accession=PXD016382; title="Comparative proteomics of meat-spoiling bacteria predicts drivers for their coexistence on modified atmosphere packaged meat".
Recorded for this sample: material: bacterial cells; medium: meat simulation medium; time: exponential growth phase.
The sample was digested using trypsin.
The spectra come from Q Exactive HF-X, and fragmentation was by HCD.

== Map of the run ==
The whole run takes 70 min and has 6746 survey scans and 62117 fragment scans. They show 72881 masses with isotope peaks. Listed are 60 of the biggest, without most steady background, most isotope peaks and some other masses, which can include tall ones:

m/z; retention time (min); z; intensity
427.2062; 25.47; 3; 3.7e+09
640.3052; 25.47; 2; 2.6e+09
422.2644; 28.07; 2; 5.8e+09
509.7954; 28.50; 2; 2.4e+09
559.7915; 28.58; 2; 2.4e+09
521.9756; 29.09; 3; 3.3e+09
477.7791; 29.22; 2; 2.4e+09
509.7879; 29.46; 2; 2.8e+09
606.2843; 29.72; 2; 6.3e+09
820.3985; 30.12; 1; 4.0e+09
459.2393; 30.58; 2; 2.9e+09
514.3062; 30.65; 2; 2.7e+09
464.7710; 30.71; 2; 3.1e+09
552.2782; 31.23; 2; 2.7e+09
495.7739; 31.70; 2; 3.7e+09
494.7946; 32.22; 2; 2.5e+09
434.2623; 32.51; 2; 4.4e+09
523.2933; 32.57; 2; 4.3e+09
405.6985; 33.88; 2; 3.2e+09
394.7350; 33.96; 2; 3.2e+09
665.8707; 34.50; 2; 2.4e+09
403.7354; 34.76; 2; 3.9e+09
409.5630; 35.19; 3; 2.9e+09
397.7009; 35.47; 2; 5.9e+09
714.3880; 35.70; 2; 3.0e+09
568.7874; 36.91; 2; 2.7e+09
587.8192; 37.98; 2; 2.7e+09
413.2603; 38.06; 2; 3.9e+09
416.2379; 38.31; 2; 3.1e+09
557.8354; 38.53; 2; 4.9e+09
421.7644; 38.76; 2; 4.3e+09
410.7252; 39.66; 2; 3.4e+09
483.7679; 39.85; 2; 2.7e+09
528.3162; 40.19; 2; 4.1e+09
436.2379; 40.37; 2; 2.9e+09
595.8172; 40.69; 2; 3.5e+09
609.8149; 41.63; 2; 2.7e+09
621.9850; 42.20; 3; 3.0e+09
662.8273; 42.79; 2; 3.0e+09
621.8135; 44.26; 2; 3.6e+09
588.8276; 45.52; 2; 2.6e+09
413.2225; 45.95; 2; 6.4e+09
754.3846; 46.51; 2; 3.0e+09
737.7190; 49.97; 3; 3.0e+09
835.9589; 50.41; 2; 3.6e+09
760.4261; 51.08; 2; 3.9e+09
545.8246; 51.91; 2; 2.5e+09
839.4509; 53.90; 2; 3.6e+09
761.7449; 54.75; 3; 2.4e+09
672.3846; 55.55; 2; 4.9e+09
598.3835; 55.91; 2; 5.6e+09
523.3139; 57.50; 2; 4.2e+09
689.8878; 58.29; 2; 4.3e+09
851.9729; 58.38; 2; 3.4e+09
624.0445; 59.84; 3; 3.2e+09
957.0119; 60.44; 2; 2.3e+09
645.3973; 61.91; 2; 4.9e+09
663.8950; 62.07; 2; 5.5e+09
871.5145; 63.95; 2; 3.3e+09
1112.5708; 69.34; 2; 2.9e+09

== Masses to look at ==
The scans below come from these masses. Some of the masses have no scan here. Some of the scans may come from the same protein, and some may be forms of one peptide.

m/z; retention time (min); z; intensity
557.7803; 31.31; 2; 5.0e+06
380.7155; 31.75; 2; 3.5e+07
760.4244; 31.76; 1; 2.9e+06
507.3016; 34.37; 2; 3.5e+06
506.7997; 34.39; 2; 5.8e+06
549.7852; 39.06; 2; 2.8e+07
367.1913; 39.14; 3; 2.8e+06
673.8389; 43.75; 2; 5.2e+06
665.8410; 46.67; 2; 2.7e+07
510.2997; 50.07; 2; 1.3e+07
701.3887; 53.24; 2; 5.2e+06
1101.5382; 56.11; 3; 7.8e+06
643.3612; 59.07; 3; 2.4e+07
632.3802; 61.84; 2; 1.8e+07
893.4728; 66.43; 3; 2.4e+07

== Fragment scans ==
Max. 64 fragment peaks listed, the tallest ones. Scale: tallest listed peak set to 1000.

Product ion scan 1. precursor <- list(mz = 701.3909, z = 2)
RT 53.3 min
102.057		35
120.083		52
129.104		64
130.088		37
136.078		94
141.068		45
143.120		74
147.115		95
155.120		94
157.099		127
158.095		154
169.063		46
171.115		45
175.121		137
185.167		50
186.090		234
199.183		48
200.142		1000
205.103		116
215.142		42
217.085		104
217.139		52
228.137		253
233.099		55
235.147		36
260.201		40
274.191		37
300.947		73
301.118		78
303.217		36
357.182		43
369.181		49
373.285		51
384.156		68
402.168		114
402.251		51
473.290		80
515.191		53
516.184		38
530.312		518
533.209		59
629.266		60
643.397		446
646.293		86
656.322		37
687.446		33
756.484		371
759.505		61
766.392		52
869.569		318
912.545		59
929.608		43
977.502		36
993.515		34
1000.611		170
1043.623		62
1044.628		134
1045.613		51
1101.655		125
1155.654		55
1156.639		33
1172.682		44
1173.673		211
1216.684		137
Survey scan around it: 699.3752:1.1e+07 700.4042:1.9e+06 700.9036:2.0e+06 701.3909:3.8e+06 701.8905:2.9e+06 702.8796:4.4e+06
Identified fragments: y1 +R = 175.121, y2 +V = 274.191, y3 +Q = 402.251, y4 +A = 473.290, y5 +G = 530.312, y6 +L = 643.397, y7 +I = 756.484, y8 +L = 869.569, y9 +M = 1000.611, y10 +T = 1101.655, y11 +D = 1216.684, b2 +NA = 186.090, b3 +D = 301.118, b4 +T = 402.168, b5 +M = 533.209, b6 +L = 646.293, b2-NH3 = 169.063, b4-H2O = 384.156, b5-NH3 = 516.184, b6-NH3 = 629.266, a2 = 158.095, int(LG-CO) = 143.120, int(LG) = 171.115, int(QV-CO) = 200.142, int(TM-CO) = 205.103, int(DT) = 217.085, int(QV) = 228.137, int(TM) = 233.099
ID: NADTMLILGAQVR (confident)
Source protein: DUF218 domain-containing protein (CKN69_06940, A0A7Z8CYT2)

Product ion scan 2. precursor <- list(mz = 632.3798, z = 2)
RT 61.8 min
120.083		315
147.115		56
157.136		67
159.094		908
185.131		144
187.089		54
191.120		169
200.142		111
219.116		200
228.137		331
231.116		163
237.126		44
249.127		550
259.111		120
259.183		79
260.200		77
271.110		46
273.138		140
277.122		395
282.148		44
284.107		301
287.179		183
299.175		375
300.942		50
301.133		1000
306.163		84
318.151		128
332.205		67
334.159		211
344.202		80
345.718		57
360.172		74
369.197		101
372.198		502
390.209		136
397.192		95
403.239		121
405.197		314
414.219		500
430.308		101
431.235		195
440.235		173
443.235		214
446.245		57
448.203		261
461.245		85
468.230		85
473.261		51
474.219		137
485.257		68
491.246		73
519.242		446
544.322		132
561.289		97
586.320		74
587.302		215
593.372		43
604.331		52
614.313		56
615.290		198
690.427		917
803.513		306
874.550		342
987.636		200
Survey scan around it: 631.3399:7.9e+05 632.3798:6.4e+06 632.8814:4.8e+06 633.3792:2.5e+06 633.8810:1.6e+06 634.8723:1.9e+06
Identified fragments: y1 +K = 147.115, y2 +L = 260.200, y4 +GI = 430.308, y5 +Y = 593.372, y6 +P = 690.427, y6++ = 345.718, y7 +L = 803.513, y8 +A = 874.550, y9 +L = 987.636, b2 +EF = 277.122, b3 +L = 390.209, b4 +A = 461.245, b2-H2O = 259.111, b3-H2O = 372.198, b4-H2O = 443.235, a2 = 249.127, int(PYG) = 318.151, int(LPYG) = 431.235, int(PYGIL) = 544.322, F immonium = 120.083
ID: EFLALPYGILK (confident)
Source protein: DUF218 domain-containing protein (CKN69_06940, A0A7Z8CYT2)

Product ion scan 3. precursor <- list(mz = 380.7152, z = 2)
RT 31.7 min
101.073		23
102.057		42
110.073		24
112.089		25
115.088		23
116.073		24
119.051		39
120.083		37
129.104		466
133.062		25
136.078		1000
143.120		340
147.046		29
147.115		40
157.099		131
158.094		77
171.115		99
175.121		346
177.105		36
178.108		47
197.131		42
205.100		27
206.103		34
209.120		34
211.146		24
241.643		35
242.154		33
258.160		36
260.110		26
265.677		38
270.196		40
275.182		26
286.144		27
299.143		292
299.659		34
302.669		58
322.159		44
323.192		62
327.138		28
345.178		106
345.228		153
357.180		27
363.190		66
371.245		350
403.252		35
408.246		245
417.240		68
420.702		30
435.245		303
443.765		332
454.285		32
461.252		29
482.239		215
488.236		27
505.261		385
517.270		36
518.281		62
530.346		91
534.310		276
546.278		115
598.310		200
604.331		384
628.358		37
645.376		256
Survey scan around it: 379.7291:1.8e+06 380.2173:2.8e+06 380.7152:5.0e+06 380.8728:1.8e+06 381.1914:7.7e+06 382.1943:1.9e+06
Identified fragments: y1 +R = 175.121, y3 +GI = 345.228, y4 +C(+57.02) = 505.261, y5 +V = 604.331, y5++ = 302.669, b2 +GV = 157.099, y1-NH3 = 158.094, y2-H2O = 270.196, y4-NH3 = 488.236, a2 = 129.104, R-NH3 immonium = 112.089
ID: GVVC(+57.02)GIR (fairly confident)
Source protein: DUF2200 domain-containing protein (CKN69_05470, A0A7Z8D0S4)

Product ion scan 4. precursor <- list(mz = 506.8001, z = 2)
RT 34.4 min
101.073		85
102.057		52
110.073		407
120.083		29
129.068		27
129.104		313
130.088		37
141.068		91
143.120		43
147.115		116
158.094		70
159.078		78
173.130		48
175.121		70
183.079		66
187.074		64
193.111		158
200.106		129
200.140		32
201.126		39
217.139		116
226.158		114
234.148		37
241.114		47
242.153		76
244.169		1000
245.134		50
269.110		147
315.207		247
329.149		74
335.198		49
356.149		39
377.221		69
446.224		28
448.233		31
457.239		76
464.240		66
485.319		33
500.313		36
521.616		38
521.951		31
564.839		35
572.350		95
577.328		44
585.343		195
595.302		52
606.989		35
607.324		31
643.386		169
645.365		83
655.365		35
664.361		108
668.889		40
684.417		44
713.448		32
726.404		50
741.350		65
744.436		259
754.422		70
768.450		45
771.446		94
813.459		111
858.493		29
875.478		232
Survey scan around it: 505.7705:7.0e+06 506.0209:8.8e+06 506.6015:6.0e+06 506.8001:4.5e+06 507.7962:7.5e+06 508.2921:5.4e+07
Identified fragments: y1 +K = 147.115, y3 +PA = 315.207, y5 +GL = 485.319, y6 +S = 572.350, y7 +A = 643.386, y8 +Q = 771.446, b2 +AG = 129.068, b3 +I = 242.153, y1-H2O = 129.104, y1-NH3 = 130.088, y2-NH3 = 201.126, y8-NH3 = 754.422, y8-H2O++ = 377.221, a2 = 101.073
ID: AGIQASGLPAK (fairly confident)
Source protein: DUF218 domain-containing protein (CKN69_06940, A0A7Z8CYT2)
Probable second peptide in the scan: GEAKPEELSIETSK (3+, m/z 506.60): b2 = 187.074, y2 = 234.148, y3 = 335.198, y4 = 464.240, y5 = 577.328, y6 = 664.361, b7 = 741.350

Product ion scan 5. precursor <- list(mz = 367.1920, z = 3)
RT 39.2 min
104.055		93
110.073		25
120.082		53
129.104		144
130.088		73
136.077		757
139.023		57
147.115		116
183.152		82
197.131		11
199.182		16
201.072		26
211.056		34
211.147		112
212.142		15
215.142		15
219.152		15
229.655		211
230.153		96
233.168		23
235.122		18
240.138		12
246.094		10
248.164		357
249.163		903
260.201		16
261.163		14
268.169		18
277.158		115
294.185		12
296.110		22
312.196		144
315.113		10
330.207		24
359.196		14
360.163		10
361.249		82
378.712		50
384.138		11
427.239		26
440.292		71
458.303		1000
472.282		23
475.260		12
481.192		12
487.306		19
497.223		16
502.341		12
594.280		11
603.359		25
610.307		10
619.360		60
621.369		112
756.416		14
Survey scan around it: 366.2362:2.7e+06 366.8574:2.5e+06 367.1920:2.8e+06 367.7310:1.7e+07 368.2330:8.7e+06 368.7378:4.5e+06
Identified fragments: y1 +K = 147.115, y2 +I = 260.201, y5 +MDL = 619.360, y6 +H = 756.416, y6++ = 378.712, y7++ +P = 427.239, b2 +MN = 246.094, y1-H2O = 129.104, y1-NH3 = 130.088, y8-H2O++ = 475.260, M immonium = 104.055, H immonium = 110.073
ID: MNPHMDLIK picked at isotope +1 (fairly confident)
Source protein: DUF2200 domain-containing protein (CKN69_05470, A0A7Z8D0S4)

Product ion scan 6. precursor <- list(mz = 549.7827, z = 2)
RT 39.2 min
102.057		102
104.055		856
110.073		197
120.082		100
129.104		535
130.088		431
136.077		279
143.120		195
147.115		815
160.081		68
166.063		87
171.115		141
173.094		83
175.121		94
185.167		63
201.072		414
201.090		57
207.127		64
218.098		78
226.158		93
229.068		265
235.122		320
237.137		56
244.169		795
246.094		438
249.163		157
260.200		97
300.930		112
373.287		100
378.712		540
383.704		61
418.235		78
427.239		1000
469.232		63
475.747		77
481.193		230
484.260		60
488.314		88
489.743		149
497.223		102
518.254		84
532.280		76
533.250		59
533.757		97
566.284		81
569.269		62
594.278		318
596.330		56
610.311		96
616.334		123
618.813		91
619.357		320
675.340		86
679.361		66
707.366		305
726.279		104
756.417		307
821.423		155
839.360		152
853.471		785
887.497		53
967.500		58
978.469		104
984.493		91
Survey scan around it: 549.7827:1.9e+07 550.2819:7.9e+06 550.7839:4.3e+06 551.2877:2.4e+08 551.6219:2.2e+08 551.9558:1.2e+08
Identified fragments: y1 +K = 147.115, y2 +I = 260.200, y3 +L = 373.287, y4 +D = 488.314, y5 +M = 619.357, y6 +H = 756.417, y6++ = 378.712, y7 +P = 853.471, y7++ = 427.239, y8++ +N = 484.260, b2 +MN = 246.094, b6 = 726.279, b7 +L = 839.360, y1-H2O = 129.104, y1-NH3 = 130.088, y7-H2O++ = 418.235, y8-NH3++ = 475.747, b2-NH3 = 229.068, a2 = 218.098, int(PH-CO) = 207.127, int(PH) = 235.122, int(PHMD) = 481.193, int(HMDL) = 497.223, int(PHMDL) = 594.278, int(PHMDLI) = 707.366, M immonium = 104.055, H immonium = 110.073
ID: MNPHMDLIK (confident)
Source protein: DUF2200 domain-containing protein (CKN69_05470, A0A7Z8D0S4)

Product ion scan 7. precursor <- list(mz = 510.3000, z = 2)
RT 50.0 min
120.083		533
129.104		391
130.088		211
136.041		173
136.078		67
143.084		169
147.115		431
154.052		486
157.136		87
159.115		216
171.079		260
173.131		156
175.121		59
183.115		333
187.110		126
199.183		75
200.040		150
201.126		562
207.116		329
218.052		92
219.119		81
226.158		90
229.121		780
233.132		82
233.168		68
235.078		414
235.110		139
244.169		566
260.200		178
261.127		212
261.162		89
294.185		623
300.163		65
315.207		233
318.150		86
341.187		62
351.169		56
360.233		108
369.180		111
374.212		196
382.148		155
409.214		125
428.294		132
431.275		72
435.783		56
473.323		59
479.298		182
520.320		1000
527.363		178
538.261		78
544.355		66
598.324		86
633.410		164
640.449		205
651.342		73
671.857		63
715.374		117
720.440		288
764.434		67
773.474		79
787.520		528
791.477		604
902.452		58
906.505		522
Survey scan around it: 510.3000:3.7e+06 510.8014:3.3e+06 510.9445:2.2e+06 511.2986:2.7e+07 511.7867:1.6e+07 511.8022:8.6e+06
Identified fragments: y1 +K = 147.115, y2 +L = 260.200, y4 +PY = 520.320, y5 +L = 633.410, y6 +S = 720.440, y7 +A = 791.477, y8 +D = 906.505, b2 +LD = 229.121, b3 +A = 300.163, y1-H2O = 129.104, y1-NH3 = 130.088, y7-H2O = 773.474, b4-H2O = 369.180, a2 = 201.126, int(LPY) = 374.212, Y immonium = 136.078
ID: LDASLPYLK (confident)
Source protein: DUF218 domain-containing protein (CKN69_06940, A0A7Z8CYT2)
Probable second peptide in the scan: SM(+15.99)FLVLAPK (2+, m/z 511.30): b2 = 235.078, y2 = 244.169, y3 = 315.207, b3 = 382.148, y4 = 428.294, y5 = 527.363, y6 = 640.449, y7 = 787.520

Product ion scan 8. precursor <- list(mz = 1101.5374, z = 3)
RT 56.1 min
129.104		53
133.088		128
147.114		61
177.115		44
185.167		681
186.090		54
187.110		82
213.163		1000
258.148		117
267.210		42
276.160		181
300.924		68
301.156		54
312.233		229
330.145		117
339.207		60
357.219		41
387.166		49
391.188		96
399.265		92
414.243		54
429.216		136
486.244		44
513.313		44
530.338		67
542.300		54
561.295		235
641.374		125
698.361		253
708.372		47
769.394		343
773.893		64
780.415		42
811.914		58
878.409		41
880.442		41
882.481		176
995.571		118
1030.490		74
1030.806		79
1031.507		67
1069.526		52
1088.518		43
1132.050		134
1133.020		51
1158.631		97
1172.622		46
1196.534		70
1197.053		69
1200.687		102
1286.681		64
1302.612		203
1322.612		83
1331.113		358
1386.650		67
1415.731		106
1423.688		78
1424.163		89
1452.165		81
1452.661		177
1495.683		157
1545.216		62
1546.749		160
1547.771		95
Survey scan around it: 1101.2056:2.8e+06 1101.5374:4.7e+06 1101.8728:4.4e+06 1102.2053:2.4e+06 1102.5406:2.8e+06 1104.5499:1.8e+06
Identified fragments: y1 +K = 147.114, y2 +E = 276.160, y3 +D = 391.188, y5 +GI = 561.295, y6 +H = 698.361, y7 +A = 769.394, y8 +I = 882.481, y9 +L = 995.571, y10 +Y = 1158.631, y11 +Q = 1286.681, y12 +E = 1415.731, y12++ = 708.372, y13++ +M = 773.893, y15++ +NV = 880.442, y19++ = 1088.518, y20++ +S = 1132.050, y23++ +PDE = 1302.612, y24++ +G = 1331.113, y27++ +GGQ = 1452.165, y28++ +S = 1495.683, y29++ +V = 1545.216, y29+++ = 1030.490, b2 +VI = 213.163, b3 +V = 312.233, b4 +S = 399.265, b6 +GG = 513.313, b7 +Q = 641.374, y1-H2O = 129.104, y2-H2O = 258.148, y24-NH3++ = 1322.612, y25-NH3++ = 1386.650, a2 = 185.167, int(GQ) = 186.090, int(VS) = 187.110, int(VSGG) = 301.156, int(SGGQ) = 330.145, int(IVSG) = 357.219, y27++ M+1 = 1452.661
ID: VIVSGGQGPDESDTEANVMEQYLIAHGIDEK picked at isotope +1 (confident)
Source protein: DUF218 domain-containing protein (CKN69_06940, A0A7Z8CYT2)

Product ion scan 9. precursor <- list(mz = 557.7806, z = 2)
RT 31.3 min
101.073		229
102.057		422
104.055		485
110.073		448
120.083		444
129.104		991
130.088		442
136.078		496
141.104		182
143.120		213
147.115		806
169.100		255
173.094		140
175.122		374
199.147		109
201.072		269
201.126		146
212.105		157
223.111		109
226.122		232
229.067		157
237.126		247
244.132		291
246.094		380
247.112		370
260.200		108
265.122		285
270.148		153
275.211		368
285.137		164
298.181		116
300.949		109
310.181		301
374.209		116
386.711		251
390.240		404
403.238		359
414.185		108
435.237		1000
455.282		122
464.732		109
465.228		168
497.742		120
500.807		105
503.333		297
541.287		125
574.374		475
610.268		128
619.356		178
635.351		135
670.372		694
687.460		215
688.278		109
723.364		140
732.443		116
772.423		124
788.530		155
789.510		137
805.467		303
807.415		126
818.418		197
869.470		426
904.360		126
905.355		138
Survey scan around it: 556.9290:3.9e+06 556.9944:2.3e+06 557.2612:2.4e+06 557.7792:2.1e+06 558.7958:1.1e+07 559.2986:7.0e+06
Relative to scan 6, the neutral mass is about 16.00 Da heavier. Shared peaks include that scan's b2, y1 and y2. Moved by the same mass, divided by the ion's charge: scan 6's y5 to 635.351, y6++ to 386.711, y7 to 869.470, y7++ to 435.237.
Identified fragments: y1 +K = 147.115, y2 +I = 260.200, y5 +M(+15.99)DL = 635.351, y6++ +H = 386.711, y7 +P = 869.470, y7++ = 435.237, b2 +MN = 246.094, y1-H2O = 129.104, y1-NH3 = 130.088, y7-CH4SO = 805.467, y7-CH4SO++ = 403.238, b2-NH3 = 229.067, int(PHM(+15.99)DLI) = 723.364, M immonium = 104.055, H immonium = 110.073
ID: MNPHM(+15.99)DLIK (confident)
Source protein: DUF2200 domain-containing protein (CKN69_05470, A0A7Z8D0S4)
Probable second peptide in the scan: RQAVTNPNTIASIKR (3+, m/z 556.99): y1 = 175.122, b4 = 455.282, y5 = 574.374, b6 = 670.372, y6 = 687.460

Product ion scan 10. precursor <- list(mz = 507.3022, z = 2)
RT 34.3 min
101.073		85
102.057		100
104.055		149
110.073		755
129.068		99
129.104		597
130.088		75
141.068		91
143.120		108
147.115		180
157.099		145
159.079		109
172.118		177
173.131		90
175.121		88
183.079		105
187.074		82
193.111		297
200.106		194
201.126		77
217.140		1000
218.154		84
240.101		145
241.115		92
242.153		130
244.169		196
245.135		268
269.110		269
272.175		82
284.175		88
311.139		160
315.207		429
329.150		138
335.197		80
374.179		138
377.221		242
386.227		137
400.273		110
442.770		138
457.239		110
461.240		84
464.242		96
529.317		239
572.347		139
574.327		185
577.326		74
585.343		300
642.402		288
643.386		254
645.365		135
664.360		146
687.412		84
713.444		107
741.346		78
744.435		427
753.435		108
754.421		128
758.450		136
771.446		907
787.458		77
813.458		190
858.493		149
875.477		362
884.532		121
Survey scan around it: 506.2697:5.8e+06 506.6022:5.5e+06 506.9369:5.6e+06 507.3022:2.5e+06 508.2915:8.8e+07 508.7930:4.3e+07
Identified fragments: y1 +K = 147.115, y2 +A = 218.154, y3 +P = 315.207, y6 +SGL = 572.347, y7 +A = 643.386, y8 +Q = 771.446, y8++ = 386.227, y9 +I = 884.532, y9++ = 442.770, b2 +AG = 129.068, b3 +I = 242.153, y1-H2O = 129.104, y1-NH3 = 130.088, y2-NH3 = 201.126, y8-H2O = 753.435, y8-NH3 = 754.421, y8-H2O++ = 377.221, a2 = 101.073
ID: AGIQASGLPAK picked at isotope +1 (confident)
Source protein: DUF218 domain-containing protein (CKN69_06940, A0A7Z8CYT2)

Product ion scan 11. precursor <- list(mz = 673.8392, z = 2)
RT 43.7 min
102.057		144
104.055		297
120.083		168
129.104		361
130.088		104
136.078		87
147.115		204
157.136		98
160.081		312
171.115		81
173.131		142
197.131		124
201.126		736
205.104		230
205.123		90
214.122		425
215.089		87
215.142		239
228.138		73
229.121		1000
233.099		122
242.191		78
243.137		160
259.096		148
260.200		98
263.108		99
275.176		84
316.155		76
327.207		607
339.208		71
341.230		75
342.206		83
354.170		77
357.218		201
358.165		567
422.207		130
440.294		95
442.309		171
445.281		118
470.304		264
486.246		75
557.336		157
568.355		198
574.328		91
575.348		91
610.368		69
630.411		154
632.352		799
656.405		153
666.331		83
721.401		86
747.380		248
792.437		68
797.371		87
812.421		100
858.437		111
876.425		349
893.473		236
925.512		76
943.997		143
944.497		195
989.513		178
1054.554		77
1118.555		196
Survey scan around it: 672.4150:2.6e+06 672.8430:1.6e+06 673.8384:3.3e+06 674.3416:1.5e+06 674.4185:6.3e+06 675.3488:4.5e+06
Identified fragments: y1 +K = 147.115, y2 +Q = 275.176, y5 +PLM(+15.99) = 632.352, y6 +D = 747.380, y7 +E = 876.425, y8 +I = 989.513, y9 +E = 1118.555, b2 +VE = 229.121, b3 +E = 358.165, y1-H2O = 129.104, y1-NH3 = 130.088, y5-CH4SO = 568.355, y7-CH4SO = 812.421, y8-CH4SO = 925.512, y9-CH4SO = 1054.554, a2 = 201.126, int(EI-CO) = 215.142, int(EI) = 243.137, int(EE) = 259.096, int(PLM(+15.99)Q) = 486.246, E immonium = 102.057, M immonium = 104.055
ID: VEEIEDPLM(+15.99)QK (confident)
Source protein: DUF2200 domain-containing protein (CKN69_05470, A0A7Z8D0S4)
Probable second peptide in the scan: MTALRPPTNDEAFEGQIK (3+, m/z 673.35): b2 = 233.099, y2 = 260.200, y4 = 445.281, y5 = 574.328, y6 = 721.401, y7 = 792.437

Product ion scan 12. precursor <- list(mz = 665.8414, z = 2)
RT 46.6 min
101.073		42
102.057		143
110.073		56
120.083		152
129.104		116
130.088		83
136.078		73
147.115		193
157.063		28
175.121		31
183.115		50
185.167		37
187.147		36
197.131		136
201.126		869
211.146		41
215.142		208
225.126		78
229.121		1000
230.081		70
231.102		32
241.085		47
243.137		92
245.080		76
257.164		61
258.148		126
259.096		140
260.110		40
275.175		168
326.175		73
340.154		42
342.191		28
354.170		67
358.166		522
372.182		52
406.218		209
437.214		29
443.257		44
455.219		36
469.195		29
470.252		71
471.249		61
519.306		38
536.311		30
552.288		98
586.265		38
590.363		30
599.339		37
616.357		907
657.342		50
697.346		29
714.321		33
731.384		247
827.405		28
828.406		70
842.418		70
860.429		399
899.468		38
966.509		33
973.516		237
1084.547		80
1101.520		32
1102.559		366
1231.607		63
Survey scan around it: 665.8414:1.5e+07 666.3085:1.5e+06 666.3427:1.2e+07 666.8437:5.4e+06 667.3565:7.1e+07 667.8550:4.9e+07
Against scan 11, the neutral mass is about 16.00 Da lighter. The peaks in common include scan 11's b2, b3, y1 and y2. Moved by the same mass: that scan's y5 to 616.357, y6 to 731.384, y7 to 860.429, y8 to 973.516, y9 to 1102.559.
Identified fragments: y1 +K = 147.115, y2 +Q = 275.175, y3 +M = 406.218, y4 +L = 519.306, y5 +P = 616.357, y6 +D = 731.384, y7 +E = 860.429, y8 +I = 973.516, y9 +E = 1102.559, y10 +E = 1231.607, b2 +VE = 229.121, b3 +E = 358.166, b4 +I = 471.249, y1-H2O = 129.104, y1-NH3 = 130.088, y2-H2O = 257.164, y2-NH3 = 258.148, y7-H2O = 842.418, y9-H2O = 1084.547, b3-H2O = 340.154, a2 = 201.126, a4 = 443.257, int(PL) = 211.146, int(EI-CO) = 215.142, int(EI-H2O) = 225.126, int(EE-CO) = 231.102, int(EE-H2O) = 241.085, int(EI) = 243.137, int(ED) = 245.080, int(EE) = 259.096, int(MQ) = 260.110, int(DPL) = 326.175, int(PLM) = 342.191, int(EEI-H2O) = 354.170, int(EEI) = 372.182, int(IEDP) = 455.219, int(PLMQ) = 470.252, Q immonium = 101.073, E immonium = 102.057
ID: VEEIEDPLMQK (confident)
Source protein: DUF2200 domain-containing protein (CKN69_05470, A0A7Z8D0S4)

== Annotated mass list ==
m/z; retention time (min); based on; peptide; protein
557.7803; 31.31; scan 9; MNPHM(+15.99)DLIK; DUF2200 domain-containing protein (A0A7Z8D0S4)
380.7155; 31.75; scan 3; GVVC(+57.02)GIR; DUF2200 domain-containing protein (A0A7Z8D0S4)
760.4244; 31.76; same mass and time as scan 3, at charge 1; GVVC(+57.02)GIR; DUF2200 domain-containing protein (A0A7Z8D0S4)
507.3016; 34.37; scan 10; AGIQASGLPAK picked at isotope +1; DUF218 domain-containing protein (A0A7Z8CYT2)
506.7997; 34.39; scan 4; AGIQASGLPAK; DUF218 domain-containing protein (A0A7Z8CYT2)
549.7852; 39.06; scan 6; MNPHMDLIK; DUF2200 domain-containing protein (A0A7Z8D0S4)
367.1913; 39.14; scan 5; MNPHMDLIK picked at isotope +1; DUF2200 domain-containing protein (A0A7Z8D0S4)
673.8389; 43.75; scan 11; VEEIEDPLM(+15.99)QK; DUF2200 domain-containing protein (A0A7Z8D0S4)
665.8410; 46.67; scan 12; VEEIEDPLMQK; DUF2200 domain-containing protein (A0A7Z8D0S4)
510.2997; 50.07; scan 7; LDASLPYLK; DUF218 domain-containing protein (A0A7Z8CYT2)
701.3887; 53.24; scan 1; NADTMLILGAQVR; DUF218 domain-containing protein (A0A7Z8CYT2)
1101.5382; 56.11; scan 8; VIVSGGQGPDESDTEANVMEQYLIAHGIDEK picked at isotope +1; DUF218 domain-containing protein (A0A7Z8CYT2)
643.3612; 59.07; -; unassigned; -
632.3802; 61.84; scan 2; EFLALPYGILK; DUF218 domain-containing protein (A0A7Z8CYT2)
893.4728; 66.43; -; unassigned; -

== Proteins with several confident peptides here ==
- Scans 1, 2, 4, 7, 8 and 10: 5 peptides of DUF218 domain-containing protein (CKN69_06940, A0A7Z8CYT2). These scans cover residues 37-49, 63-71, 78-108, 154-164 and 177-187 of its 189 residues.
- Scans 3, 5, 6, 9, 11 and 12: 3 peptides of DUF2200 domain-containing protein (CKN69_05470, A0A7Z8D0S4). These scans cover residues 67-93 of its 117 residues.